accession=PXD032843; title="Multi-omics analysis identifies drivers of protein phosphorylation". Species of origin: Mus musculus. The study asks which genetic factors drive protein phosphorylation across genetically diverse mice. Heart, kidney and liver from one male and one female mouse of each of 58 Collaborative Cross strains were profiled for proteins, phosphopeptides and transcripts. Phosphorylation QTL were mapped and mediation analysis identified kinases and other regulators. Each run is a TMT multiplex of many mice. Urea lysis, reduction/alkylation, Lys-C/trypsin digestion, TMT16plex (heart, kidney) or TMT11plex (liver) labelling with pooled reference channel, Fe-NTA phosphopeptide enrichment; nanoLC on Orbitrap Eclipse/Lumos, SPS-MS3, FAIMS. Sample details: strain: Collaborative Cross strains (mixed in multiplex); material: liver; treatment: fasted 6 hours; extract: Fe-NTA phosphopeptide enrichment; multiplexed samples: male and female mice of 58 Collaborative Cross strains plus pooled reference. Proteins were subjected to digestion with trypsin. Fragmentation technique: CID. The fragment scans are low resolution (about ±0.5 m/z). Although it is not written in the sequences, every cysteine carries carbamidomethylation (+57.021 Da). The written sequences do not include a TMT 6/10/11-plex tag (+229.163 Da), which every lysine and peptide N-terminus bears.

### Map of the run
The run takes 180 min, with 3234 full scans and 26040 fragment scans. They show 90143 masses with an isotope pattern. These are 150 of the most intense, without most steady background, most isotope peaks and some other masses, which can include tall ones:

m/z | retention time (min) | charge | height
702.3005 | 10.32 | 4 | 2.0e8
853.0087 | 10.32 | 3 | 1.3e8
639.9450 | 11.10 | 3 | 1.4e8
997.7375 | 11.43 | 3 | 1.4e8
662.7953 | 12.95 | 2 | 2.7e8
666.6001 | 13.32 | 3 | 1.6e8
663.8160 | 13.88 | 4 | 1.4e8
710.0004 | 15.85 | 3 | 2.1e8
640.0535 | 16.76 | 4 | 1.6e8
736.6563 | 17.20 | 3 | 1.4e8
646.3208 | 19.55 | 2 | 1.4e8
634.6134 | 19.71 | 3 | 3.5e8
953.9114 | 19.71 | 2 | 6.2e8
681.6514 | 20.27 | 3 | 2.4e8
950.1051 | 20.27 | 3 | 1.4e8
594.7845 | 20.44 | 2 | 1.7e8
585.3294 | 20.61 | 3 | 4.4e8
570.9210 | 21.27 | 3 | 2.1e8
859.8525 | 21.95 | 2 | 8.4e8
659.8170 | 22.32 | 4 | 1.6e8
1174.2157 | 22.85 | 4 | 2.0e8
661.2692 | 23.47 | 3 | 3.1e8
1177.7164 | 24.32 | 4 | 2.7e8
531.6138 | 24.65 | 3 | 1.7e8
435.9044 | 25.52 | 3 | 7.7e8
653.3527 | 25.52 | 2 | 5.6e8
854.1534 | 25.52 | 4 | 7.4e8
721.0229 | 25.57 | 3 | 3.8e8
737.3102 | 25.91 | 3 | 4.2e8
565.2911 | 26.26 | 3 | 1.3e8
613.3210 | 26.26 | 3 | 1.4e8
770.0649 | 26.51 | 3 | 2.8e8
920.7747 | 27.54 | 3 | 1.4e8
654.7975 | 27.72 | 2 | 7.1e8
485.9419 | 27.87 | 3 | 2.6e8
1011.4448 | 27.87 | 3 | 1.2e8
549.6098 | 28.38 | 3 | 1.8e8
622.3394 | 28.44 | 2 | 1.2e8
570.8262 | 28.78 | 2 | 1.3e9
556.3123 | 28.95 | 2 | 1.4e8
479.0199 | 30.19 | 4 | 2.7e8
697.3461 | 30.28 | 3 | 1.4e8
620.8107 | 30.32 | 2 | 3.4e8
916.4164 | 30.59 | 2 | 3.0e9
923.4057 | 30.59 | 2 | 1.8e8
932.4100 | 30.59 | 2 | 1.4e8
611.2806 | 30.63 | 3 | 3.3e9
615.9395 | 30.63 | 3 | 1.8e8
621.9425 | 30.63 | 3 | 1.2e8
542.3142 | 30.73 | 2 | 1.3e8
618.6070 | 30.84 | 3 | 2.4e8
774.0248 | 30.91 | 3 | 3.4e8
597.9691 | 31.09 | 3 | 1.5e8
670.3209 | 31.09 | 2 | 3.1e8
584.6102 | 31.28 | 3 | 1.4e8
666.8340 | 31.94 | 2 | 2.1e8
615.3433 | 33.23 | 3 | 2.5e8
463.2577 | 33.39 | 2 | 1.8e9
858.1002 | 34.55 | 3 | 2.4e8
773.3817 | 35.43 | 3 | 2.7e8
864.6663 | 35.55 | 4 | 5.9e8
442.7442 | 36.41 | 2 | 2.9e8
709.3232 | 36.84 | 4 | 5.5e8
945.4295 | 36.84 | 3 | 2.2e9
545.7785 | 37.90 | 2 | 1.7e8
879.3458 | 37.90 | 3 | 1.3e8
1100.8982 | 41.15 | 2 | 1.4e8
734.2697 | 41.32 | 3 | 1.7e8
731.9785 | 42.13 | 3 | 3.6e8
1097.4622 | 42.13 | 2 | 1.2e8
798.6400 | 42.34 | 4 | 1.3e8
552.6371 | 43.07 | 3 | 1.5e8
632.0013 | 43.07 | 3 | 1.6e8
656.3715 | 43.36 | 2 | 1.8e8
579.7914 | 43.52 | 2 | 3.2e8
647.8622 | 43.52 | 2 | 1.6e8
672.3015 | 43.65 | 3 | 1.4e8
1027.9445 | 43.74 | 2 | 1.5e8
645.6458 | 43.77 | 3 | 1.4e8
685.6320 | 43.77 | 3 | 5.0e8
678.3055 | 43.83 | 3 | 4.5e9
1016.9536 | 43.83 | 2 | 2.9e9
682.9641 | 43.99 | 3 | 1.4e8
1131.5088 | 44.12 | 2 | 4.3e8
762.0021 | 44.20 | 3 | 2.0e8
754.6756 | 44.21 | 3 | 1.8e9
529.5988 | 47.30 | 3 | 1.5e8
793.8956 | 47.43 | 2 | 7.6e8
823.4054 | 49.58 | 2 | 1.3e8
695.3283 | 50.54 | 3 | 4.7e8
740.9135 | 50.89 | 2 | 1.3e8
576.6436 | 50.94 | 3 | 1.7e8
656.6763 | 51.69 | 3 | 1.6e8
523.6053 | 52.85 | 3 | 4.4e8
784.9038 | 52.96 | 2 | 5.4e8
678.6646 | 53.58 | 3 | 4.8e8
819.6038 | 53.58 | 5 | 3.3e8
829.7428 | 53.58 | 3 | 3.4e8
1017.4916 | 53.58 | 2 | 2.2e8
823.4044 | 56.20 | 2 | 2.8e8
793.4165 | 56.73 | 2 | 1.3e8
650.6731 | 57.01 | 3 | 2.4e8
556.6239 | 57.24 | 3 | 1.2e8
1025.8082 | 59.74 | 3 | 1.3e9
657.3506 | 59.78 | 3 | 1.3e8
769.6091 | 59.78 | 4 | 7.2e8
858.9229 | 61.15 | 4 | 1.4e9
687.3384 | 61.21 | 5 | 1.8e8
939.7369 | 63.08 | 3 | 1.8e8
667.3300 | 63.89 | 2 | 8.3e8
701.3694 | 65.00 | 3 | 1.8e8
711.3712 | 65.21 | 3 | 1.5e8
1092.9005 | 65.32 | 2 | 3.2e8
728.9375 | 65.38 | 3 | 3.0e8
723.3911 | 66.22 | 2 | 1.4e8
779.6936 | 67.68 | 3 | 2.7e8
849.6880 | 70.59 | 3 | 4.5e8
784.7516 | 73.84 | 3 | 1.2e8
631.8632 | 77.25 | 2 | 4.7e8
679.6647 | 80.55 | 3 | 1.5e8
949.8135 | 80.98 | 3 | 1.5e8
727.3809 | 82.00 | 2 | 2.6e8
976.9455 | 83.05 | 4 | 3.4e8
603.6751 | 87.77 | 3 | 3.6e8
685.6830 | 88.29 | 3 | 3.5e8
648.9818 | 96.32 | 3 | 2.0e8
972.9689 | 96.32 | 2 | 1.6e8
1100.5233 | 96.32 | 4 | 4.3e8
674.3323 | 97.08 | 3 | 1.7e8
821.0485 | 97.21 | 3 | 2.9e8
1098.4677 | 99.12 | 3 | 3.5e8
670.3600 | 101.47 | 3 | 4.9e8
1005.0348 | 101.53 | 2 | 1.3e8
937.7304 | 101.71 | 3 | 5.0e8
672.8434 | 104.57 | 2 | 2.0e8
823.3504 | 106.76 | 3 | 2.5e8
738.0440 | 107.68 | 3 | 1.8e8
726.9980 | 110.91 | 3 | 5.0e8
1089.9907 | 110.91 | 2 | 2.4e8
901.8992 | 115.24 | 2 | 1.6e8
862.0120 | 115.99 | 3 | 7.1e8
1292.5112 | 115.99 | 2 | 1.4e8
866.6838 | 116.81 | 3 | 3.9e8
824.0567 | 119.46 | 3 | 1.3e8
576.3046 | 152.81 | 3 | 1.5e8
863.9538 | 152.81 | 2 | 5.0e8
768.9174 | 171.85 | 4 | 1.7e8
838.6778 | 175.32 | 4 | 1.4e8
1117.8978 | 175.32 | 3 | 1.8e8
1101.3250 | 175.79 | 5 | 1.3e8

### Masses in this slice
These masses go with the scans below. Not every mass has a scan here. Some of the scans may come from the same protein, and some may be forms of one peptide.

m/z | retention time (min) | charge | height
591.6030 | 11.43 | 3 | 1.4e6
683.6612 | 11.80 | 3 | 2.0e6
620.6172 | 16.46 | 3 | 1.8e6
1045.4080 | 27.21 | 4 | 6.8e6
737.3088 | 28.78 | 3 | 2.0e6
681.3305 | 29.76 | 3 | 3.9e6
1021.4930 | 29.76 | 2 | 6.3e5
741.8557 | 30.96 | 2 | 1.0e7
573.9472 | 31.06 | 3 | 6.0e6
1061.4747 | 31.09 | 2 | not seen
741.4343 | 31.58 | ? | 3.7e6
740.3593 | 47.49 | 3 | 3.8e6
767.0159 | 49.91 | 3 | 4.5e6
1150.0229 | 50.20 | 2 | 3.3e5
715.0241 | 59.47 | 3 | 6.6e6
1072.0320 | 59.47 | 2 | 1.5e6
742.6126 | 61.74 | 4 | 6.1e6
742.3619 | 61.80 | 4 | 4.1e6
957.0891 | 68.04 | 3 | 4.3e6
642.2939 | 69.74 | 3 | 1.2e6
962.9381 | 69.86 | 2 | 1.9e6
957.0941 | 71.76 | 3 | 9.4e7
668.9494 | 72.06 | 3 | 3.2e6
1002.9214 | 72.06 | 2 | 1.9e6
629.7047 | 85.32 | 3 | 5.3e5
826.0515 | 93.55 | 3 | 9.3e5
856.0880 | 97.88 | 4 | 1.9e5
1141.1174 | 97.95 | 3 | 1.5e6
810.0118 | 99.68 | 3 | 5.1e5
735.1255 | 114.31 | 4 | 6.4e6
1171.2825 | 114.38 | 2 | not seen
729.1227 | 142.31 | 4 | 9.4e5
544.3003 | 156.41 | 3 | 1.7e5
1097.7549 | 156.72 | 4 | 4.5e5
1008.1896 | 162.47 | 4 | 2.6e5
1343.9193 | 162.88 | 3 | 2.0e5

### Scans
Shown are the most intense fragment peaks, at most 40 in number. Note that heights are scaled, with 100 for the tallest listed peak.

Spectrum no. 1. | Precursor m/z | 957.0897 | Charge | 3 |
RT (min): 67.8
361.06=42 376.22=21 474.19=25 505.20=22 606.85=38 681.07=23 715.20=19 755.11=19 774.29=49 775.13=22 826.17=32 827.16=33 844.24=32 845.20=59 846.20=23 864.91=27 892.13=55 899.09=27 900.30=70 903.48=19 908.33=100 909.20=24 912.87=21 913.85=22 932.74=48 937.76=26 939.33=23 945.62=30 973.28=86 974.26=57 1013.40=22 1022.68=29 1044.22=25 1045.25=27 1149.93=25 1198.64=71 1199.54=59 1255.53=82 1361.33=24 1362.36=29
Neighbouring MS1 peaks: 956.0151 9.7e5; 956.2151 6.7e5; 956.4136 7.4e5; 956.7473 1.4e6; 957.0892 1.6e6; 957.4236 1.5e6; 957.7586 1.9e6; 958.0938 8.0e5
Fragment annotation: [(361.06, "y3"), (474.19, "y4"), (715.20, "y6"), (844.24, "y7"), (1044.22, "y9"), (606.85, "y11++"), (755.11, "y13++"), (774.29, "b5"), (845.20, "b6"), (1361.33, "b11"), (1013.40, "b17++"), (1198.64, "b20++"), (1255.53, "b21++"), (1362.36, "y12-NH3"), (1149.93, "b20-H3PO4++"), (681.07, "b11++ or y12-H2O++"), (900.30, "b16-H3PO4++ or y17-H3PO4++"), (973.28, "y8 or b7"), (775.13, "b5 M+1"), (846.20, "b6 M+1")]
Possible sequences:
* DSDQVAQSDGEES[Phospho]PAAEEQLLGER - 0.80
* DS[Phospho]DQVAQSDGEESPAAEEQLLGER - 0.05
* something else - 0.15
The site of the modification is ambiguous.
From: Protein transport protein Sec31A (Sec31a, Q3UPL0)

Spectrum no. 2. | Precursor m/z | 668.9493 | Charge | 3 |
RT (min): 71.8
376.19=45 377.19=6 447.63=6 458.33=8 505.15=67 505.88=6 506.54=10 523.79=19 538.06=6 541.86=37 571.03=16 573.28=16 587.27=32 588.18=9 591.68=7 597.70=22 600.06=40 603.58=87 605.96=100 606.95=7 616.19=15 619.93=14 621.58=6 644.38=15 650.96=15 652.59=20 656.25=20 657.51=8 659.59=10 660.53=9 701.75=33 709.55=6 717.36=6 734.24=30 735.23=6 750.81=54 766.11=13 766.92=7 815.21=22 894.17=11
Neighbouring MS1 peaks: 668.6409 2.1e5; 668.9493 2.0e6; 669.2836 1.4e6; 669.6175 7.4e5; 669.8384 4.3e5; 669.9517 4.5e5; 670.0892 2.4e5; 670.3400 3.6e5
Fragment annotation: [(376.19, "y1"), (505.15, "y2"), (709.55, "y8++"), (734.24, "b4"), (894.17, "b5"), (447.63, "b5++"), (621.58, "b7++"), (750.81, "b9++"), (815.21, "b10++"), (616.19, "y3-H2O"), (701.75, "b9-H3PO4++"), (587.27, "b3 or y7-H3PO4++"), (377.19, "y1 M+1"), (735.23, "b4 M+1")]
Possible sequences:
* DLEFCS[Phospho]T[Phospho]EEEK - 0.99
From: La-related protein 7 (Larp7, Q05CL8)

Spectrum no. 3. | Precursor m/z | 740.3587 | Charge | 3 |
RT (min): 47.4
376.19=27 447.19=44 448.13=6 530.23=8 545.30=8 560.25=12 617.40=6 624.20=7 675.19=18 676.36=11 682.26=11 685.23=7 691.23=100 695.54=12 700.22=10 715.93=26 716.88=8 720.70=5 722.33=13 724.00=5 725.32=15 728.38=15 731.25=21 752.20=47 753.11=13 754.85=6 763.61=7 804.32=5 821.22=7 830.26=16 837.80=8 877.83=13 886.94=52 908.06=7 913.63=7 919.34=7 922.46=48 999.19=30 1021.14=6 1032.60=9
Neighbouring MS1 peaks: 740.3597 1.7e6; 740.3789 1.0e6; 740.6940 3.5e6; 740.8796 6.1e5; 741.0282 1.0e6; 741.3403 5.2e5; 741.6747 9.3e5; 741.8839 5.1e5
Fragment annotation: [(376.19, "y1"), (447.19, "y2"), (560.25, "y3"), (675.19, "y4"), (804.32, "y5"), (545.30, "y8++"), (624.20, "b4"), (752.20, "b5"), (830.26, "b13++"), (886.94, "b14++"), (922.46, "b15++"), (685.23, "y11-H3PO4++"), (725.32, "y11-H2O++"), (724.00, "b12-H3PO4++"), (763.61, "b12-H2O++"), (837.80, "b14-H3PO4++"), (877.83, "b14-H2O++"), (448.13, "y2 M+1"), (753.11, "b5 M+1")]
Possible sequences:
* SYGSQPNS[Phospho]PTSEDLAK - 0.95
From: Cingulin-like protein 1 (Cgnl1, Q6AW69)

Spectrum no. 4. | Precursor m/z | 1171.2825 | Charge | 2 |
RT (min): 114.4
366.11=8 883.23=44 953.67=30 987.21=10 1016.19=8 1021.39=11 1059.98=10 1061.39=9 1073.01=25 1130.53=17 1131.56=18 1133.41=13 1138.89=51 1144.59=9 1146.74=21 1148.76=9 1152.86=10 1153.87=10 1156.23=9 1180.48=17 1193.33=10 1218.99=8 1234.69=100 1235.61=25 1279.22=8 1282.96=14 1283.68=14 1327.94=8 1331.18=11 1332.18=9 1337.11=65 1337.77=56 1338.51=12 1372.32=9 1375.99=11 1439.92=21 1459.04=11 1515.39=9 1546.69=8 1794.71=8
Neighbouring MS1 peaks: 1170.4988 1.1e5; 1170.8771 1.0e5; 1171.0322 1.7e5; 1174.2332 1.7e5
Fragment annotation: -
Possible sequences: unknown

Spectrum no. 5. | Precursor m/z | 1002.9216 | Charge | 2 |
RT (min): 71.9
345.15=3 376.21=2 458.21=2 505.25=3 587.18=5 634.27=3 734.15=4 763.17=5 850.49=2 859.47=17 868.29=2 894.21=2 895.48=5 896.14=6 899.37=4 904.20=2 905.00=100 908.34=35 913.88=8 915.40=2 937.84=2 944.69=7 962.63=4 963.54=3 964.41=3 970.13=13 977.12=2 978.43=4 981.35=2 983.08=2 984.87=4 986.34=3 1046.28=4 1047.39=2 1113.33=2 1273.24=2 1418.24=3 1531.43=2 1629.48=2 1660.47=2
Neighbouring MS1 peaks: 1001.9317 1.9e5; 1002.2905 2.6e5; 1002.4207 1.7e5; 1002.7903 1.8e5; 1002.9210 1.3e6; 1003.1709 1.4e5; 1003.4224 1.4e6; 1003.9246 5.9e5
Same neutral mass as scan 2, at another charge and at about the same time. Shared peaks include that scan's b4, b5, y1 and y2.
Fragment annotation: [(376.21, "y1"), (505.25, "y2"), (634.27, "y3"), (763.17, "y4"), (1418.24, "y8"), (345.15, "b1"), (458.21, "b2"), (734.15, "b4"), (894.21, "b5"), (1629.48, "b10"), (1273.24, "b8-H3PO4"), (1531.43, "b10-H3PO4")]
Possible sequences:
* DLEFCS[Phospho]T[Phospho]EEEK - 0.90
From: La-related protein 7 (Larp7, Q05CL8)

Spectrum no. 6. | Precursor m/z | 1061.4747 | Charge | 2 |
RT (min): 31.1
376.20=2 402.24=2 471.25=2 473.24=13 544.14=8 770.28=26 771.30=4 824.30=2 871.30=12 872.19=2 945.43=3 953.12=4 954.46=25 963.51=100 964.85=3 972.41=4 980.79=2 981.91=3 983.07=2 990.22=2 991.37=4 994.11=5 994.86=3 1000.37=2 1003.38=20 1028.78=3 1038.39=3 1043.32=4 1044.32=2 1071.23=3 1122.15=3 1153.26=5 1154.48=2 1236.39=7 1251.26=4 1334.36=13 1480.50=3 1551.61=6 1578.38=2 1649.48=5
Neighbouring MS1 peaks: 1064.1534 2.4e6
Fragment annotation: [(376.20, "y1"), (473.24, "y2"), (544.14, "y3"), (770.28, "y5"), (871.30, "y6"), (1000.37, "y7"), (1071.23, "y8"), (402.24, "b2"), (1122.15, "b8"), (1251.26, "b9"), (1578.38, "b12"), (1649.48, "b13"), (471.25, "b3-H3PO4"), (824.30, "b6-H3PO4"), (953.12, "b7-H3PO4"), (1153.26, "b9-H3PO4"), (1334.36, "b10-H2O"), (1480.50, "b12-H3PO4"), (1551.61, "b13-H3PO4"), (771.30, "y5 M+1"), (872.19, "y6 M+1")]
Possible sequences:
* TAS[Phospho]EGS[Phospho]EAETPEAPK - 0.90
* T[Phospho]ASEGS[Phospho]EAETPEAPK - 0.10
The site of the modification is ambiguous.
From: La-related protein 7 (Larp7, Q05CL8)

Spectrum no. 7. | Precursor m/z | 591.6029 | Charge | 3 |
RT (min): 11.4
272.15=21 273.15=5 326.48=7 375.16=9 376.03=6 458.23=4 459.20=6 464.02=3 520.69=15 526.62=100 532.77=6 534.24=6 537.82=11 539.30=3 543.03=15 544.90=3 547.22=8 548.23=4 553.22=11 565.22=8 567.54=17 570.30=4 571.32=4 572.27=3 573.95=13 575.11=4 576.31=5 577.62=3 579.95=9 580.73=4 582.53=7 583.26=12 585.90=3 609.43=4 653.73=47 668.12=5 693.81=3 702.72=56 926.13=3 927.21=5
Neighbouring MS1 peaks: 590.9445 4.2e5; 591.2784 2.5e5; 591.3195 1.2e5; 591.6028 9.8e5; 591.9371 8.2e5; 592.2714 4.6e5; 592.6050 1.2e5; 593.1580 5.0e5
Fragment annotation: [(272.15, "y2"), (375.16, "y6++"), (458.23, "b2"), (668.12, "b10++"), (609.43, "y11-H3PO4++"), (464.02, "b7-H3PO4++"), (702.72, "b11-H3PO4++")]
Possible sequences:
* VEPSSQS[Phospho]PGRS[Phospho]PR - 0.35
* VEPS[Phospho]SQSPGRS[Phospho]PR - 0.35
* VEPSS[Phospho]QSPGRS[Phospho]PR - 0.20
The site of the modification is ambiguous.
From: ELKS/Rab6-interacting/CAST family member 1 (Erc1, Q99MI1)

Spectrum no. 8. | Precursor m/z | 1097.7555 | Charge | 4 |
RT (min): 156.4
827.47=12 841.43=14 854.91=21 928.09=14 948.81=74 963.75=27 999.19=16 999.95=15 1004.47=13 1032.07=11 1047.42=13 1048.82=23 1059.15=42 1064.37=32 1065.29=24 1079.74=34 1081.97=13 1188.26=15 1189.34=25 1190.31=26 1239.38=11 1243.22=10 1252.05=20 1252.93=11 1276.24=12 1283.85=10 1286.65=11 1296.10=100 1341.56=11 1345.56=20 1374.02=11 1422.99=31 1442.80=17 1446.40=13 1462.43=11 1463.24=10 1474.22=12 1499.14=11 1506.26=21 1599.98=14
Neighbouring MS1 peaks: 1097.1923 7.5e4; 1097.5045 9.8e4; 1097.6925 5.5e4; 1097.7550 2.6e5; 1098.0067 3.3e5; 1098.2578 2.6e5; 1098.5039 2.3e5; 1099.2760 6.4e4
Fragment annotation: [(928.09, "y13++"), (963.75, "y14++"), (1064.37, "y16++"), (1252.05, "y19++"), (1296.10, "y20++"), (1345.56, "y21++"), (1374.02, "y22++"), (948.81, "y23+++"), (1004.47, "y24+++"), (1599.98, "y26++"), (1189.34, "b8"), (1032.07, "b17-H3PO4++ or y25-H2O+++")]
Possible sequences:
* SQEDEEEISTS[Phospho]PGVSEFVSDAFDTCSLNQEDLRK picked at isotope +1 - 0.35
* SQEDEEEISTSPGVS[Phospho]EFVSDAFDTCSLNQEDLRK picked at isotope +1 - 0.25
* SQEDEEEISTS[Phospho]PGVSEFVSDAFDTCSLN[Deamidated]QEDLRK - 0.05
* SQEDEEEIST[Phospho]SPGVSEFVSDAFDTCSLNQEDLRK picked at isotope +1 - 0.05
* something else - 0.30
From: Synapse-associated protein 1 (Syap1, Q9D5V6), if the peptide is right

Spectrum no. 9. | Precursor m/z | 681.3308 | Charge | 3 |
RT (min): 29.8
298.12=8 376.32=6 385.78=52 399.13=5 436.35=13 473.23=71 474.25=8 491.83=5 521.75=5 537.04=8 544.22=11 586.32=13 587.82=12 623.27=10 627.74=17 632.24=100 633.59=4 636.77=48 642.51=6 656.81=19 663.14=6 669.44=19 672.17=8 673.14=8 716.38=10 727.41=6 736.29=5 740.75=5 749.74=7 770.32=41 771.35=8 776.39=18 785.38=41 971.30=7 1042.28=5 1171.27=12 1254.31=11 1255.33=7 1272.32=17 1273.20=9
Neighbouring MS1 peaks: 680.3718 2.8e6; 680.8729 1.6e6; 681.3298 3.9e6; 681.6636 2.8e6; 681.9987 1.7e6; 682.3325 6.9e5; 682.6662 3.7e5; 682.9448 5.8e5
Relative to scan 6, the neutral mass is about 79.96 Da lighter. Recurring here: that scan's y1, y2, y3 and y5. Shifted by that mass: that scan's b8 to 1042.28, b9 to 1171.27.
Fragment annotation: [(376.32, "y1"), (473.23, "y2"), (544.22, "y3"), (770.32, "y5"), (385.78, "y5++"), (436.35, "y6++"), (971.30, "b7"), (1042.28, "b8"), (521.75, "b8++"), (1171.27, "b9"), (586.32, "b9++"), (1272.32, "b10"), (636.77, "b10++"), (749.74, "b12++"), (785.38, "b13++"), (491.83, "y7-H2O++"), (537.04, "b9-H3PO4++"), (1254.31, "b10-H2O"), (587.82, "b10-H3PO4++"), (627.74, "b10-H2O++"), (740.75, "b12-H2O++"), (736.29, "b13-H3PO4++"), (776.39, "b13-H2O++"), (673.14, "y4 or y11++"), (474.25, "y2 M+1"), (771.35, "y5 M+1"), (1255.33, "b10-H2O M+1"), (1273.20, "b10 M+1")]
Possible sequences:
* TAS[Phospho]EGSEAETPEAPK - 0.50
* TASEGS[Phospho]EAETPEAPK - 0.35
* T[Phospho]ASEGSEAETPEAPK - 0.10
The site of the modification is ambiguous.
From: La-related protein 7 (Larp7, Q05CL8)

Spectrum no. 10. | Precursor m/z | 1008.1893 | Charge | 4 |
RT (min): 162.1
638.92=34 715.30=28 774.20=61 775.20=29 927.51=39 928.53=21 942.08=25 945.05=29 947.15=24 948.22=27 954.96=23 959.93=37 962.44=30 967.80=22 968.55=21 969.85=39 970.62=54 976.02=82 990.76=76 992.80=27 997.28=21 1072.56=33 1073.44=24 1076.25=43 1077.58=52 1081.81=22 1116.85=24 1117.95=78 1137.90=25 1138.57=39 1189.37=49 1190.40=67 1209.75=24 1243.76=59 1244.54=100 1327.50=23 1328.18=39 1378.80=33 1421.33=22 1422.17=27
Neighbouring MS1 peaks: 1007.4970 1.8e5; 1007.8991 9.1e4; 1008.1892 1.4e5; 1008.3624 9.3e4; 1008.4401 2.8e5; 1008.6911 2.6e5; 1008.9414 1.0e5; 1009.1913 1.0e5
Fragment annotation: [(774.20, "y6"), (1116.85, "y19++"), (1243.76, "y22++"), (1327.50, "y23++"), (1421.33, "y25++"), (947.15, "b6"), (1076.25, "b7"), (1189.37, "b8"), (1081.81, "b18-H3PO4++"), (775.20, "y6 M+1")]
Possible sequences:
* SQEDEEEISTS[Phospho]PGVSEFVSDAFDTCSLNQEDLR - 0.55
* SQEDEEEISTSPGVSEFVSDAFDTCS[Phospho]LNQEDLR - 0.10
* SQEDEEEISTSPGVS[Phospho]EFVSDAFDTCSLNQEDLR - 0.05
* SQEDEEEIS[Phospho]TSPGVSEFVSDAFDTCSLNQEDLR - 0.05
* something else - 0.25
The site of the modification is ambiguous.
From: Synapse-associated protein 1 (Syap1, Q9D5V6), if the peptide is right

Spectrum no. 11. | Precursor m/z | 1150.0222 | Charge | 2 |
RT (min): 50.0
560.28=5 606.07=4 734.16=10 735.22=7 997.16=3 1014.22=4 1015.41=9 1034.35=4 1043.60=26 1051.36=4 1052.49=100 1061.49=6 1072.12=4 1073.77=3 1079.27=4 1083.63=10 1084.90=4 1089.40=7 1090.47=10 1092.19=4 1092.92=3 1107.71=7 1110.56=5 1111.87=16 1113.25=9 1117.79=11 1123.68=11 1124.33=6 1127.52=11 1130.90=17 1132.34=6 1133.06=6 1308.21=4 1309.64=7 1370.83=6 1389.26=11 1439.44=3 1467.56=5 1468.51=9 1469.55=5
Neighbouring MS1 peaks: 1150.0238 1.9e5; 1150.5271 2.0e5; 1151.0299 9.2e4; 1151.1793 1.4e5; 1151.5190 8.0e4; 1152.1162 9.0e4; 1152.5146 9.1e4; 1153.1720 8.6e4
Fragment annotation: [(1370.83, "y10"), (560.28, "b2"), (1043.60, "b7"), (1015.41, "a7")]
Possible sequences:
* S[Phospho]YGSQPNS[Phospho]PTSEDLAK - 0.15
* SYGS[Phospho]QPNSPTS[Phospho]EDLAK - 0.10
* SYGS[Phospho]QPNS[Phospho]PTSEDLAK - 0.10
* S[Phospho]YGSQPNSPTS[Phospho]EDLAK - 0.10
* something else - 0.55
The site of the modification is ambiguous.
From: Cingulin-like protein 1 (Cgnl1, Q6AW69), if the peptide is right

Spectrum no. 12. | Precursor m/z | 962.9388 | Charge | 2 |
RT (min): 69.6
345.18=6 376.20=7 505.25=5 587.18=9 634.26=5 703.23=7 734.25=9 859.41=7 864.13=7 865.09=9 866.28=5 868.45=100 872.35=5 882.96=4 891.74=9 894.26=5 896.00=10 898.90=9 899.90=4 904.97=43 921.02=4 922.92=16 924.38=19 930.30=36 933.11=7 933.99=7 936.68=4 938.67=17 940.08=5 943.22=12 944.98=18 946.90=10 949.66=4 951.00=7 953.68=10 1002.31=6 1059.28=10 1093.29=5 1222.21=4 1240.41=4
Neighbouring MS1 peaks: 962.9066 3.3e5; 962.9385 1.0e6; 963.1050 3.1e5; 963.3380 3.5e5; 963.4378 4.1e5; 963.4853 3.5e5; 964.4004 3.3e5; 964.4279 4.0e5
Compared with scan 2, the neutral mass is about 79.96 Da lighter. Shared peaks include that scan's b4, b5, y1 and y2.
Fragment annotation: [(376.20, "y1"), (505.25, "y2"), (634.26, "y3"), (345.18, "b1"), (587.18, "b3"), (734.25, "b4"), (894.26, "b5"), (1093.29, "y7-H3PO4"), (1240.41, "y8-H3PO4"), (953.68, "p-H2O++")]
Possible sequences:
* DLEFCS[Phospho]TEEEK - 0.75
* DLEFCST[Phospho]EEEK - 0.15
The site of the modification is ambiguous.
From: La-related protein 7 (Larp7, Q05CL8)

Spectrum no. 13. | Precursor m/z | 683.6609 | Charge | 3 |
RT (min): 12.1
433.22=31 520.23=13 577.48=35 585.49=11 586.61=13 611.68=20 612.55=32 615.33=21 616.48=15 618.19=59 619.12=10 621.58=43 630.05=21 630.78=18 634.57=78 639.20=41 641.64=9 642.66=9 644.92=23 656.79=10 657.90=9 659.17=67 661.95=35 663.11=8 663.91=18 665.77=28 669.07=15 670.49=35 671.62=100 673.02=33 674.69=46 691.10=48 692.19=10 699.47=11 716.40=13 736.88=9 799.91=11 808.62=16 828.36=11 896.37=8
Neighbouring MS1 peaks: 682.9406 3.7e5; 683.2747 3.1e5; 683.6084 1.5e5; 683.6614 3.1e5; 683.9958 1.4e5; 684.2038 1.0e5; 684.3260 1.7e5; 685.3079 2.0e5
Fragment annotation: [(433.22, "y2"), (577.48, "y4"), (634.57, "y5"), (669.07, "y14++"), (736.88, "b14++"), (621.58, "b11-H2O++"), (716.40, "b15-H3PO4++")]
Possible sequences:
* TNS[Phospho]TGGSSGNSVGGGSGK - 0.30
* TNSTGGS[Phospho]SGNSVGGGSGK - 0.20
* TNSTGGSS[Phospho]GNSVGGGSGK - 0.10
* T[Phospho]NSTGGSSGNSVGGGSGK - 0.10
* something else - 0.30
The site of the modification is ambiguous.
From: ELKS/Rab6-interacting/CAST family member 1 (Erc1, Q99MI1), if the peptide is right

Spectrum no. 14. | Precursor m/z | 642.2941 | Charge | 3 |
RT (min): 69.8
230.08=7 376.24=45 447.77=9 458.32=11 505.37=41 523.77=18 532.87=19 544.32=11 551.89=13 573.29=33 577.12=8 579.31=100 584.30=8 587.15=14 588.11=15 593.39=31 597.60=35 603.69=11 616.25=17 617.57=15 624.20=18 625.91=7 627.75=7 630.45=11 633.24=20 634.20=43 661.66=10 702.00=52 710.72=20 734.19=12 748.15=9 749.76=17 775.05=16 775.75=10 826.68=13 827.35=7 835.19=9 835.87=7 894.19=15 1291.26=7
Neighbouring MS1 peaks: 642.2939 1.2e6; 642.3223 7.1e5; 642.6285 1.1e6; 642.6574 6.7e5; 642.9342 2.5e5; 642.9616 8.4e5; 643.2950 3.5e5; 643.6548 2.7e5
Against scan 2, the neutral mass is about 79.97 Da lighter. The peaks in common include that scan's b5, b5++, y1 and y2. Moved by the same mass, divided by the ion's charge: that scan's b9++ to 710.72, b10++ to 775.05.
Fragment annotation: [(376.24, "y1"), (505.37, "y2"), (634.20, "y3"), (458.32, "b2"), (587.15, "b3"), (894.19, "b5"), (447.77, "b5++"), (1291.26, "b8"), (710.72, "b9++"), (775.05, "b10++"), (616.25, "y3-H2O"), (532.87, "b7-H3PO4++"), (597.60, "b8-H3PO4++"), (661.66, "b9-H3PO4++"), (702.00, "b9-H2O++"), (734.19, "b4 or y9++")]
Possible sequences:
* DLEFCS[Phospho]TEEEK - 0.80
* DLEFCST[Phospho]EEEK - 0.20
The site of the modification is ambiguous.
From: La-related protein 7 (Larp7, Q05CL8)

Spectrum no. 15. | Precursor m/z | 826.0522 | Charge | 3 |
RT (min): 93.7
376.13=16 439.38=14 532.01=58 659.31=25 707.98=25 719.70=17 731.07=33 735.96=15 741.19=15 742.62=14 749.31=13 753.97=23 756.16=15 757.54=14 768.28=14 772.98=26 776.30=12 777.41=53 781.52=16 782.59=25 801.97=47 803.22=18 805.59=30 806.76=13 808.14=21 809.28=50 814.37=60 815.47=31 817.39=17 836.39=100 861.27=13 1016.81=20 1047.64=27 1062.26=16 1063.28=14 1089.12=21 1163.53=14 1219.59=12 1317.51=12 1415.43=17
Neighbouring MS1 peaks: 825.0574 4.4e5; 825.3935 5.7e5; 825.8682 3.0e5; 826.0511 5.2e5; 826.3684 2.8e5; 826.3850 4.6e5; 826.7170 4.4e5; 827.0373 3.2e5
Fragment annotation: [(756.16, "y6"), (1317.51, "y11"), (659.31, "y11++"), (707.98, "y12++"), (749.31, "b5"), (439.38, "b6++"), (532.01, "b8++"), (731.07, "b12++"), (861.27, "b14++"), (1219.59, "y11-H3PO4"), (1016.81, "b17-H3PO4++")]
Possible sequences:
* GHPDLQGQPADDIFES[Phospho]IGDR - 0.90
From: Protein ERGIC-53 (Lman1, Q9D0F3)

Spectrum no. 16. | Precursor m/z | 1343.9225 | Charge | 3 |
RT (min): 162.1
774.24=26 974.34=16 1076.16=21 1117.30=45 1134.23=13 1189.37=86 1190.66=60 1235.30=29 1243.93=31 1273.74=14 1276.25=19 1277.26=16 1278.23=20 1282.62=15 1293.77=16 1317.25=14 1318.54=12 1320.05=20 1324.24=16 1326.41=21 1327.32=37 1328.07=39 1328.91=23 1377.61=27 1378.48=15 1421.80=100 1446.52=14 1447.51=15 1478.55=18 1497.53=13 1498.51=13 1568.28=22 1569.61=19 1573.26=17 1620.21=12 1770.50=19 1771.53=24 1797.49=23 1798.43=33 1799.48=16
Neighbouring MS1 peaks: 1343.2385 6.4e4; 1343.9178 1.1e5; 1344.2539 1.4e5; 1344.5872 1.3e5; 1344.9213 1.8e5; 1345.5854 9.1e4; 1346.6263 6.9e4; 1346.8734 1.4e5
Fragment annotation: [(774.24, "y6"), (974.34, "y8"), (1134.23, "y9"), (1235.30, "y10"), (1497.53, "y12"), (1568.28, "y13"), (1770.50, "y15"), (1243.93, "y22++"), (1327.32, "y23++"), (1076.16, "b7"), (1189.37, "b8"), (1276.25, "b9"), (1797.49, "b14"), (1446.52, "b11-H3PO4"), (1117.30, "y19++ or y9-NH3"), (1377.61, "y24++ or b10"), (1277.26, "b9 M+1"), (1447.51, "b11-H3PO4 M+1"), (1498.51, "y12 M+1"), (1771.53, "y15 M+1")]
Possible sequences:
* SQEDEEEISTS[Phospho]PGVSEFVSDAFDTCSLNQEDLR - 0.60
* SQEDEEEISTSPGVS[Phospho]EFVSDAFDTCSLNQEDLR - 0.10
* SQEDEEEISTSPGVSEFVS[Phospho]DAFDTCSLNQEDLR - 0.05
* something else - 0.25
The site of the modification is ambiguous.
From: Synapse-associated protein 1 (Syap1, Q9D5V6), if the peptide is right

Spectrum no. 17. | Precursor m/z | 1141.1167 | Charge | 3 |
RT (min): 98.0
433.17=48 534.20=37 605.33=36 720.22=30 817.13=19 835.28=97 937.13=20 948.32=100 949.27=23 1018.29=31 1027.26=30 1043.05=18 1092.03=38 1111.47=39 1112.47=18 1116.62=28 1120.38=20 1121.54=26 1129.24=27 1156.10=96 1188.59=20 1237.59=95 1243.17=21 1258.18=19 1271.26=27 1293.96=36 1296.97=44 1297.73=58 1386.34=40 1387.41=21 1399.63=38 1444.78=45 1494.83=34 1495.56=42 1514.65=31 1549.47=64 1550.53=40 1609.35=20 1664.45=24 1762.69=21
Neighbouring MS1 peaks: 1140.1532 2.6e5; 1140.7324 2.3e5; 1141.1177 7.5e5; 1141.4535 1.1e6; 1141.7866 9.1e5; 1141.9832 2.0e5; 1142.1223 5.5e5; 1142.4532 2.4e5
Fragment annotation: [(433.17, "y2"), (534.20, "y3"), (605.33, "y4"), (720.22, "y5"), (835.28, "y6"), (948.32, "y7"), (1111.47, "y8"), (1297.73, "y9"), (937.13, "y14++"), (1018.29, "y15++"), (1027.26, "b7"), (1271.26, "b9"), (1386.34, "b10"), (1549.47, "b11"), (1664.45, "b12"), (1156.10, "b17++"), (1237.59, "b18++"), (1293.96, "b19++"), (1444.78, "b22++"), (1494.83, "b23++"), (1188.59, "b18-H3PO4++"), (1514.65, "b24-H2O++"), (949.27, "y7 M+1"), (1112.47, "y8 M+1"), (1387.41, "b10 M+1"), (1550.53, "b11 M+1")]
Possible sequences:
* GDAET[Phospho]DEEDDYDDDDDWYLDDATGK - 0.90
* GDAETDEEDDY[Phospho]DDDDDWYLDDATGK - 0.05
The site of the modification is ambiguous.
From: Serine/threonine-protein kinase RIO1 (Riok1, Q922Q2)

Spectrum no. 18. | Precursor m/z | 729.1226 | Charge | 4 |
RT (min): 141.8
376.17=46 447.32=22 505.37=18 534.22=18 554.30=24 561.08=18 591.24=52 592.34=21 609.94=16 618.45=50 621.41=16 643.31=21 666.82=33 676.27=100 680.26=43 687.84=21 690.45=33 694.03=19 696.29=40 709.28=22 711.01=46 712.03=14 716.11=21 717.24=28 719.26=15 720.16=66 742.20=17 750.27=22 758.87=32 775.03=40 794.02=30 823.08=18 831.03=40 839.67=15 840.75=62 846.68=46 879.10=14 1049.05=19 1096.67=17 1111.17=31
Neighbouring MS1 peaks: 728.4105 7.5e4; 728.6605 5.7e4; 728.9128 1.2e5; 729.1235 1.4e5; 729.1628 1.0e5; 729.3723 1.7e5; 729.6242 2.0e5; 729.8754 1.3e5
Fragment annotation: [(376.17, "y1"), (447.32, "y2"), (534.22, "y3"), (591.24, "y4"), (839.67, "y14++"), (750.27, "b4"), (758.87, "b11++"), (1049.05, "b16++"), (1096.67, "b17-H2O++"), (592.34, "y4 M+1")]
Possible sequences:
* DYEIENQNPLAS[Phospho]PTNTLLGSAK - 0.75
* DYEIENQNPLASPT[Phospho]NTLLGSAK - 0.05
* DYEIENQNPLASPTNT[Phospho]LLGSAK - 0.05
The site of the modification is ambiguous.
From: FMR1-interacting protein NUFIP2 (Nufip2, Q5F2E7)

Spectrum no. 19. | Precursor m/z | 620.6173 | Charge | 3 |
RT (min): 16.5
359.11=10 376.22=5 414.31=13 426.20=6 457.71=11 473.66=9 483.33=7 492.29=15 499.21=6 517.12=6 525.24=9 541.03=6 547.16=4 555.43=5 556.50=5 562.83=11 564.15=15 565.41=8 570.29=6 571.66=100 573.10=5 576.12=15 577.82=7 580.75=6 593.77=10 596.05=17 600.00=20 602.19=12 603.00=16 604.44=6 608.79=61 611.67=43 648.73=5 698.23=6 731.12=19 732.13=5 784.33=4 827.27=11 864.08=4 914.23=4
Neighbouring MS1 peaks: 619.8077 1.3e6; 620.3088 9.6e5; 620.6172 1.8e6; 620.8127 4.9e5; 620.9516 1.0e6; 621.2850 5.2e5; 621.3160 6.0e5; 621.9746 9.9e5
Fragment annotation: [(564.15, "y4"), (731.12, "y5"), (473.66, "y7++"), (517.12, "y8++"), (426.20, "b2"), (570.29, "b4"), (698.23, "b5"), (827.27, "b6"), (414.31, "b6++"), (914.23, "b7"), (457.71, "b7++"), (565.41, "b9++"), (547.16, "y4-NH3"), (492.29, "b8-H2O++"), (600.00, "b10-H3PO4++"), (732.13, "y5 M+1")]
Possible sequences:
* PVSGQESSQS[Phospho]PYER - 0.70
* PVSGQESS[Phospho]QSPYER - 0.20
* something else - 0.10
The site of the modification is ambiguous.
From: Protein transport protein Sec31A (Sec31a, Q3UPL0)

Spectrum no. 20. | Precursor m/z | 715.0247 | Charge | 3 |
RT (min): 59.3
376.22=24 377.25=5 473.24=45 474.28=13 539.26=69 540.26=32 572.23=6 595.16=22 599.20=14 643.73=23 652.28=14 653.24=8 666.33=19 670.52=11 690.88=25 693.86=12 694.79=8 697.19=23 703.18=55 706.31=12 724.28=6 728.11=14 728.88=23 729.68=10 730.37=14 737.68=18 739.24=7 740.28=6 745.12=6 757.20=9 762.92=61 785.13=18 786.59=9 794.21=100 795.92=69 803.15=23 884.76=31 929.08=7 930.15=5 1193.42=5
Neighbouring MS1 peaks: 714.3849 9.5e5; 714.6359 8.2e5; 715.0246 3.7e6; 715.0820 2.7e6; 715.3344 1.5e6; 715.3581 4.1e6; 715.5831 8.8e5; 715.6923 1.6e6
Fragment annotation: [(376.22, "y1"), (539.26, "y2"), (739.24, "y4"), (599.20, "y9++"), (745.12, "b5"), (703.18, "b12++"), (803.15, "b14++"), (884.76, "b15++"), (690.88, "y11-H2O++"), (473.24, "b3-H3PO4"), (693.86, "b12-H2O++"), (697.19, "b13-H3PO4++"), (652.28, "y3 or b11++"), (377.25, "y1 M+1"), (474.28, "b3-H3PO4 M+1"), (540.26, "y2 M+1")]
Possible sequences:
* SS[Phospho]SSSTTPTSATSLYK - 0.20
* SSS[Phospho]SSTTPTSATSLYK - 0.15
* S[Phospho]SSSSTTPTSATSLYK - 0.15
* SSSSSTT[Phospho]PTSATSLYK - 0.15
* something else - 0.35
The site of the modification is ambiguous.
From: Cingulin-like protein 1 (Cgnl1, Q6AW69), if the peptide is right

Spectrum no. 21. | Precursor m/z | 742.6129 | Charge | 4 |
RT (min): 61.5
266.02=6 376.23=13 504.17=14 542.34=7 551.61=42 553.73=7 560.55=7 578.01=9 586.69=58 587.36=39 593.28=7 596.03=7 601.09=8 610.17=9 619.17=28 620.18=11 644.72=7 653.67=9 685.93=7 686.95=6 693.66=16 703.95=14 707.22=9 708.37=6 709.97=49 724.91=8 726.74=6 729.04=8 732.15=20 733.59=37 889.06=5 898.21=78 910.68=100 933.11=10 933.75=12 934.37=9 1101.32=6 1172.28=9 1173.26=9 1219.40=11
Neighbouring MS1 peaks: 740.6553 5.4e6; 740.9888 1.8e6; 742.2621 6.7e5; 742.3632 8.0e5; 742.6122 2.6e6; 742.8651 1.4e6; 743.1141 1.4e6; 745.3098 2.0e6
Fragment annotation: [(376.23, "y1"), (504.17, "y2"), (619.17, "y3"), (732.15, "y4"), (898.21, "y14++"), (933.75, "y15++"), (587.36, "b5"), (1101.32, "b10"), (1172.28, "b11"), (586.69, "b11++"), (601.09, "y3-H2O"), (726.74, "b14-H3PO4++"), (620.18, "y3 M+1")]
Possible sequences:
* AAGSAQGSNQAPNS[Phospho]PSEGNSLLDQK picked at isotope +1 - 0.65
* AAGSAQGSNQAPNSPSEGNS[Phospho]LLDQK picked at isotope +1 - 0.10
* AAGSAQGSNQAPNSPS[Phospho]EGNSLLDQK picked at isotope +1 - 0.05
* something else - 0.20
The site of the modification is ambiguous.
From: Cingulin-like protein 1 (Cgnl1, Q6AW69)

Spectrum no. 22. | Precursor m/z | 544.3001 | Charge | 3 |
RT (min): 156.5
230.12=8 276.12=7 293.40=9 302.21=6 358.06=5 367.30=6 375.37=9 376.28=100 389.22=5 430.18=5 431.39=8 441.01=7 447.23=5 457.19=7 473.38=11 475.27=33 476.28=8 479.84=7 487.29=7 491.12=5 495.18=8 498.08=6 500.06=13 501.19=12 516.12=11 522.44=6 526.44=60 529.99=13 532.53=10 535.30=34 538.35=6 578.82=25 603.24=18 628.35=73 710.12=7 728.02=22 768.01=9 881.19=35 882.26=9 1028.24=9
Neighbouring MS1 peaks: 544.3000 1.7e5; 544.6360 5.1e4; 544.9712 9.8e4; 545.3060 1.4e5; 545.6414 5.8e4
Fragment annotation: [(376.28, "y1"), (475.27, "y2"), (603.24, "y3"), (302.21, "y3++"), (768.01, "b4"), (881.19, "b5"), (441.01, "b5++"), (1028.24, "b6"), (578.82, "b7++"), (628.35, "b8++"), (358.06, "y1-H2O"), (457.19, "y2-H2O"), (529.99, "b7-H3PO4++"), (375.37, "y4++ or b4-H2O++"), (538.35, "p-H2O+++"), (476.28, "y2 M+1"), (882.26, "b5 M+1")]
Possible sequences:
* S[Phospho]LEELFQVK - 0.98
From: Cingulin-like protein 1 (Cgnl1, Q6AW69)

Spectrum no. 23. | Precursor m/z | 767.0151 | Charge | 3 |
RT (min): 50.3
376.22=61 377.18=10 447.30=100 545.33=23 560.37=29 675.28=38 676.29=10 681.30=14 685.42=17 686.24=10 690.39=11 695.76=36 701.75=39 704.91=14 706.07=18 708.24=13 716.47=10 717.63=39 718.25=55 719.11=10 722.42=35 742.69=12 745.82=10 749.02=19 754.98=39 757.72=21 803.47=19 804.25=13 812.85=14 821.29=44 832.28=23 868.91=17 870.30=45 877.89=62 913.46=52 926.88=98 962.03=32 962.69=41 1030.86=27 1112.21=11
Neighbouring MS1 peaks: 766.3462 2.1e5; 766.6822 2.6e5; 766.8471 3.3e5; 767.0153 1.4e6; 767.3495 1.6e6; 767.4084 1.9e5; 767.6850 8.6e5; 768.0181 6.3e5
Against scan 3, this peptide measures about 79.97 Da heavier. The peaks in common include that scan's y1, y2, y3, y4 and y8++. Moved by the same mass, divided by the ion's charge: that scan's b5 to 832.28, b13++ to 870.30, b14++ to 926.88, b15++ to 962.69.
Fragment annotation: [(376.22, "y1"), (447.30, "y2"), (560.37, "y3"), (675.28, "y4"), (545.33, "y8++"), (832.28, "b5"), (704.91, "b10++"), (812.85, "b12++"), (870.30, "b13++"), (926.88, "b14++"), (962.69, "b15++"), (685.42, "y11-H3PO4++"), (695.76, "b10-H2O++"), (821.29, "b13-H3PO4++"), (877.89, "b14-H3PO4++"), (913.46, "b15-H3PO4++"), (377.18, "y1 M+1")]
Possible sequences:
* SYGS[Phospho]QPNS[Phospho]PTSEDLAK - 0.85
* something else - 0.15
From: Cingulin-like protein 1 (Cgnl1, Q6AW69)

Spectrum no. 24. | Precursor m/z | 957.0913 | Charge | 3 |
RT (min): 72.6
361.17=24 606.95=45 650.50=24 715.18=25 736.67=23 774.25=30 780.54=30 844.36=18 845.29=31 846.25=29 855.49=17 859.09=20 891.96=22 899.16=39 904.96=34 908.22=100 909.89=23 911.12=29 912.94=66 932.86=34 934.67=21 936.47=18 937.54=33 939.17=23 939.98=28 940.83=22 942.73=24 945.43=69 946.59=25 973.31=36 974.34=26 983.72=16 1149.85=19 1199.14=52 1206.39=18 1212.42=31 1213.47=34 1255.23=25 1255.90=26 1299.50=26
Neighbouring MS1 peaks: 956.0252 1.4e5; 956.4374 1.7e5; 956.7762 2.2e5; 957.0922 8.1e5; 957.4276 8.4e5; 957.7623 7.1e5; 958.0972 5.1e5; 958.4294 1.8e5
Fragment annotation: [(361.17, "y3"), (844.36, "y7"), (1212.42, "y11"), (606.95, "y11++"), (1299.50, "y12"), (650.50, "y12++"), (774.25, "b5"), (845.29, "b6"), (912.94, "b15++"), (736.67, "b12-H3PO4++"), (780.54, "b13-H3PO4++"), (1149.85, "b20-H3PO4++"), (1206.39, "b21-H3PO4++"), (715.18, "y6 or y13++"), (939.98, "b16-H2O++ or y17-H2O++"), (973.31, "y8 or b7"), (1255.23, "b21++ or b9")]
Possible sequences:
* DSDQVAQS[Phospho]DGEESPAAEEQLLGER - 0.55
* DSDQVAQSDGEES[Phospho]PAAEEQLLGER - 0.30
* something else - 0.15
The site of the modification is ambiguous.
From: Protein transport protein Sec31A (Sec31a, Q3UPL0)

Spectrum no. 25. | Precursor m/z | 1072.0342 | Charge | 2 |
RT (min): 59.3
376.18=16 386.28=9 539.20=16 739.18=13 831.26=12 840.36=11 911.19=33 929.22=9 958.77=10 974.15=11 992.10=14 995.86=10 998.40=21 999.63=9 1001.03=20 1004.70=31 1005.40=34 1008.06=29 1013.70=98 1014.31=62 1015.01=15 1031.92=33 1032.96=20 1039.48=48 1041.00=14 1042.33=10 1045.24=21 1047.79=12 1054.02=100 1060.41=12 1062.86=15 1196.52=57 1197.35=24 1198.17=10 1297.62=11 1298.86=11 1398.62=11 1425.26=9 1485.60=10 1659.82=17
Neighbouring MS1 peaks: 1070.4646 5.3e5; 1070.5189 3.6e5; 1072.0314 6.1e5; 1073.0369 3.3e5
Fragment annotation: [(376.18, "y1"), (539.20, "y2"), (739.18, "y4"), (840.36, "y5"), (998.40, "y7"), (1196.52, "y9"), (1297.62, "y10"), (1398.62, "y11"), (1485.60, "y12"), (1659.82, "y14"), (929.22, "b7-H2O"), (1062.86, "p-H2O++"), (1197.35, "y9 M+1")]
Possible sequences:
* SS[Phospho]SSSTTPTSATSLYK - 0.35
* S[Phospho]SSSSTTPTSATSLYK - 0.30
* SSSS[Phospho]STTPTSATSLYK - 0.15
* SSS[Phospho]SSTTPTSATSLYK - 0.10
The site of the modification is ambiguous.
From: Cingulin-like protein 1 (Cgnl1, Q6AW69)

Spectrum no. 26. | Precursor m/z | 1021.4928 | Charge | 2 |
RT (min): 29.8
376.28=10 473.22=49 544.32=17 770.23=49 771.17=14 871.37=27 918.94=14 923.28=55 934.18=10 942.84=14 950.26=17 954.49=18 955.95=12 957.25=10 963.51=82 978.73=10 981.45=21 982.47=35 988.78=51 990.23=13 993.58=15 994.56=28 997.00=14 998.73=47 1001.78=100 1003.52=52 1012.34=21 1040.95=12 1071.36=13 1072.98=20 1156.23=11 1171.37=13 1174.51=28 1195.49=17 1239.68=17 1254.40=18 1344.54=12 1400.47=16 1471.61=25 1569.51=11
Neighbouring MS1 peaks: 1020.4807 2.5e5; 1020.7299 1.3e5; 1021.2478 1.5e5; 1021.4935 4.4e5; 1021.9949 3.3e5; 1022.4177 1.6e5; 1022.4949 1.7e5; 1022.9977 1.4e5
Relative to scan 6, the neutral mass is about 79.96 Da lighter. Recurring here: scan 6's y1, y2, y3, y5, y6 and y8. Moved by the same mass: scan 6's b9 to 1171.37, b13 to 1569.51.
Fragment annotation: [(376.28, "y1"), (473.22, "y2"), (544.32, "y3"), (770.23, "y5"), (871.37, "y6"), (1071.36, "y8"), (1344.54, "y11"), (1171.37, "b9"), (1569.51, "b13"), (1174.51, "b10-H3PO4"), (1254.40, "b10-H2O"), (1400.47, "b12-H3PO4"), (1471.61, "b13-H3PO4"), (1012.34, "p-H2O++"), (771.17, "y5 M+1")]
Possible sequences:
* TAS[Phospho]EGSEAETPEAPK - 0.60
* T[Phospho]ASEGSEAETPEAPK - 0.30
* TASEGS[Phospho]EAETPEAPK - 0.10
The site of the modification is ambiguous.
From: La-related protein 7 (Larp7, Q05CL8)

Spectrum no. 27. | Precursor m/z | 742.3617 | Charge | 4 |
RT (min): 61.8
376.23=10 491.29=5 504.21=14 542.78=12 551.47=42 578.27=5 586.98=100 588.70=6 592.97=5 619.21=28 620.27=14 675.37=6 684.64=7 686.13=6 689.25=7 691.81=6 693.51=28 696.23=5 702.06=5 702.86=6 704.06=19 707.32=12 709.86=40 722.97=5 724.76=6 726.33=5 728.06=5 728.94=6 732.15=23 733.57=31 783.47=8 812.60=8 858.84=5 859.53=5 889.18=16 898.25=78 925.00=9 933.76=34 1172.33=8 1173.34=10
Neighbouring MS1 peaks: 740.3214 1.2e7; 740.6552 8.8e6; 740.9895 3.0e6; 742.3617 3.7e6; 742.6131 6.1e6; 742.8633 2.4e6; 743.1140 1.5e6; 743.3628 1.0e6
Fragment annotation: [(376.23, "y1"), (504.21, "y2"), (619.21, "y3"), (732.15, "y4"), (898.25, "y14++"), (933.76, "y15++"), (586.98, "b5"), (1172.33, "b11"), (858.84, "b16-H2O++"), (889.18, "y14-H2O++ or y14-NH3++"), (620.27, "y3 M+1")]
Possible sequences:
* AAGSAQGSNQAPNS[Phospho]PSEGNSLLDQK - 0.60
* AAGSAQGSNQAPNSPSEGNS[Phospho]LLDQK - 0.15
* AAGSAQGSNQAPNSPS[Phospho]EGNSLLDQK - 0.10
The site of the modification is ambiguous.
From: Cingulin-like protein 1 (Cgnl1, Q6AW69)

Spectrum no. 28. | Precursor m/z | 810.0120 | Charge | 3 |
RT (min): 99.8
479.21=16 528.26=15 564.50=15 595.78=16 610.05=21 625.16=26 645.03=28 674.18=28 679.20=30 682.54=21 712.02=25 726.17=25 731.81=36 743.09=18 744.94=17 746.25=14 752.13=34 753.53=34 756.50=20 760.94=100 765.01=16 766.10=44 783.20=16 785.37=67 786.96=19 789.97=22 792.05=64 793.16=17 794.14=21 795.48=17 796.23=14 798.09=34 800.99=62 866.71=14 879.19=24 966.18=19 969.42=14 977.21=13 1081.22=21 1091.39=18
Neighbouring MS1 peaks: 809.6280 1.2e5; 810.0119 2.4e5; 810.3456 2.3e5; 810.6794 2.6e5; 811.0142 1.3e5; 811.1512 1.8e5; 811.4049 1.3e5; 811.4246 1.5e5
Fragment annotation: [(679.20, "y5"), (792.05, "y6"), (879.19, "y7"), (966.18, "y8"), (1081.22, "y9"), (744.94, "y12++"), (610.05, "b3"), (528.26, "b6++"), (674.18, "b8++"), (731.81, "b9++"), (479.21, "b6-H3PO4++"), (625.16, "b8-H3PO4++"), (682.54, "b9-H3PO4++"), (726.17, "b10-H3PO4++"), (766.10, "b10-H2O++"), (793.16, "y6 M+1")]
Possible sequences:
* QHDYS[Phospho]DYEDSSLDFLER - 0.98
From: PHD finger protein 20-like protein 1 (Phf20l1, Q8CCJ9)

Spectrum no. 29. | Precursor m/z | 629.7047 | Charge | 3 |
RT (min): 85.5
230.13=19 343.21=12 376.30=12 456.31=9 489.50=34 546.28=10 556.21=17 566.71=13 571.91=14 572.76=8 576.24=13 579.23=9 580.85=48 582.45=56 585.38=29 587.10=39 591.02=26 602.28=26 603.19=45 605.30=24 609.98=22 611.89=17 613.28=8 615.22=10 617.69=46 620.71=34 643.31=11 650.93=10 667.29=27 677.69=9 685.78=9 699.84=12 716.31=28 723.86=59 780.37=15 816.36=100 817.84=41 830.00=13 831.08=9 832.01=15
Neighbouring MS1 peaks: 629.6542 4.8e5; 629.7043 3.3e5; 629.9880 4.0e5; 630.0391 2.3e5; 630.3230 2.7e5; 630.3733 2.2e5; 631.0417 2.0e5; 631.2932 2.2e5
Fragment annotation: [(376.30, "y1"), (489.50, "y2"), (602.28, "y3"), (617.69, "y9++"), (546.28, "b7++"), (643.31, "b9++"), (699.84, "b10++"), (585.38, "y3-NH3"), (556.21, "b3-H3PO4"), (650.93, "b10-H3PO4++")]
Possible sequences:
* RTS[Phospho]PQVLGHILK - 0.35
* LLDKS[Phospho]DTSLK - 0.25
* something else - 0.40
From: FMR1-interacting protein NUFIP2 (Nufip2, Q5F2E7), if the peptide is right

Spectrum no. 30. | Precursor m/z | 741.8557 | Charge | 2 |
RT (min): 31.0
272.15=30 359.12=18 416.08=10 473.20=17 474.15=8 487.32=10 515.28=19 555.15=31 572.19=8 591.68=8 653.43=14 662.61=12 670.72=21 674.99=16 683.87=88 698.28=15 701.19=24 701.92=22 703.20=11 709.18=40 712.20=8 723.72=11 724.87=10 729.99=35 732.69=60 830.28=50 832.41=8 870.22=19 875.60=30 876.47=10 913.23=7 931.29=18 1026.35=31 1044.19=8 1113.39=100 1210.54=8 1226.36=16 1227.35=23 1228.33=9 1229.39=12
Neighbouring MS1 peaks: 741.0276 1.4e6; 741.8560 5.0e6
Fragment annotation: [(272.15, "y2"), (653.43, "y5"), (359.12, "b1"), (416.08, "b2"), (515.28, "b3"), (572.19, "b4"), (701.19, "b5"), (830.28, "b6"), (931.29, "b7"), (1044.19, "b8"), (555.15, "y5-H3PO4"), (870.22, "y8-H3PO4"), (1026.35, "y10-H3PO4"), (913.23, "b7-H2O"), (1113.39, "b9-H3PO4"), (1210.54, "b10-H3PO4"), (487.32, "a3"), (732.69, "p-H2O++")]
Possible sequences:
* EGVGEETLS[Phospho]PR - 0.99
From: Cingulin-like protein 1 (Cgnl1, Q6AW69)

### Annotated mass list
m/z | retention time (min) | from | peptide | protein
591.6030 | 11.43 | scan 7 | VEPSSQS[Phospho]PGRS[Phospho]PR (site uncertain) | Erc1
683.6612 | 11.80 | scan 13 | TNS[Phospho]TGGSSGNSVGGGSGK (only a guess) | Erc1, if the peptide is right
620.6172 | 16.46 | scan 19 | PVSGQESSQS[Phospho]PYER (site uncertain) | Sec31a
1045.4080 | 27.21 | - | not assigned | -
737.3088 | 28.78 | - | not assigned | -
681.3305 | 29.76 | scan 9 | TAS[Phospho]EGSEAETPEAPK (site uncertain) | Larp7
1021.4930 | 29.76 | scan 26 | TAS[Phospho]EGSEAETPEAPK (site uncertain) | Larp7
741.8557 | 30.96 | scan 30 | EGVGEETLS[Phospho]PR | Cgnl1
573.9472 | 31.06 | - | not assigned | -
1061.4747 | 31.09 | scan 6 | TAS[Phospho]EGS[Phospho]EAETPEAPK (site uncertain) | Larp7
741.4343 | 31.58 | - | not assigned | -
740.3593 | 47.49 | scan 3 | SYGSQPNS[Phospho]PTSEDLAK | Cgnl1
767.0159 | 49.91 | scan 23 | SYGS[Phospho]QPNS[Phospho]PTSEDLAK | Cgnl1
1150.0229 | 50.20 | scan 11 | S[Phospho]YGSQPNS[Phospho]PTSEDLAK (only a guess) | Cgnl1, if the peptide is right
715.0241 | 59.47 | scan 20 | SS[Phospho]SSSTTPTSATSLYK (only a guess) | Cgnl1, if the peptide is right
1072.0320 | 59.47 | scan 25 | SS[Phospho]SSSTTPTSATSLYK (site uncertain) | Cgnl1
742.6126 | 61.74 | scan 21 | AAGSAQGSNQAPNS[Phospho]PSEGNSLLDQK picked at isotope +1 (site uncertain) | Cgnl1
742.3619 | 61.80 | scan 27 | AAGSAQGSNQAPNS[Phospho]PSEGNSLLDQK (site uncertain) | Cgnl1
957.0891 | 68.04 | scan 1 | DSDQVAQSDGEES[Phospho]PAAEEQLLGER (site uncertain) | Sec31a
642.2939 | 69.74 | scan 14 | DLEFCS[Phospho]TEEEK (site uncertain) | Larp7
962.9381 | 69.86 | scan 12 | DLEFCS[Phospho]TEEEK (site uncertain) | Larp7
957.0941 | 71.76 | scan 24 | DSDQVAQS[Phospho]DGEESPAAEEQLLGER (site uncertain) | Sec31a
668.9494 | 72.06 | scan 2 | DLEFCS[Phospho]T[Phospho]EEEK | Larp7
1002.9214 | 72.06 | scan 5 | DLEFCS[Phospho]T[Phospho]EEEK | Larp7
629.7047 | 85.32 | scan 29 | RTS[Phospho]PQVLGHILK (only a guess) | Nufip2, if the peptide is right
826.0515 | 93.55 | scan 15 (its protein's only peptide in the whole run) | GHPDLQGQPADDIFES[Phospho]IGDR | Lman1 (rests on one peptide)
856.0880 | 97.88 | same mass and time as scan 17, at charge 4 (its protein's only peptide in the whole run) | GDAET[Phospho]DEEDDYDDDDDWYLDDATGK (site uncertain) | Riok1 (rests on one peptide)
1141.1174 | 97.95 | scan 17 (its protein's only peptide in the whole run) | GDAET[Phospho]DEEDDYDDDDDWYLDDATGK (site uncertain) | Riok1 (rests on one peptide)
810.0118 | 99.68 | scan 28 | QHDYS[Phospho]DYEDSSLDFLER | Phf20l1
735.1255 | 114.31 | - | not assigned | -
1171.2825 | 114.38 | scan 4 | not assigned | -
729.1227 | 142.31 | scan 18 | DYEIENQNPLAS[Phospho]PTNTLLGSAK (site uncertain) | Nufip2
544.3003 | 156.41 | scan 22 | S[Phospho]LEELFQVK | Cgnl1
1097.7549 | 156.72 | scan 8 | SQEDEEEISTS[Phospho]PGVSEFVSDAFDTCSLNQEDLRK picked at isotope +1 (only a guess) | Syap1, if the peptide is right
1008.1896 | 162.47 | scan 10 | SQEDEEEISTS[Phospho]PGVSEFVSDAFDTCSLNQEDLR (uncertain) | Syap1, if the peptide is right
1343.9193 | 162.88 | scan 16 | SQEDEEEISTS[Phospho]PGVSEFVSDAFDTCSLNQEDLR (uncertain) | Syap1, if the peptide is right

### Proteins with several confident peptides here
- Scans 1, 19 and 24: 2 peptides of Protein transport protein Sec31A (Sec31a, Q3UPL0). These scans cover residues 519-542 and 792-805 of its 1230 residues.
- Scans 2, 5, 6, 9, 12, 14 and 26: 2 peptides of La-related protein 7 (Larp7, Q05CL8). These scans cover residues 251-265 and 329-339 of its 570 residues.
- Scans 3, 21, 22, 23, 25, 27 and 30: 5 peptides of Cingulin-like protein 1 (Cgnl1, Q6AW69). These scans cover residues 196-211, 244-254, 297-312, 588-612 and 678-686 of its 1297 residues. Scans 11 and 20 may belong here too.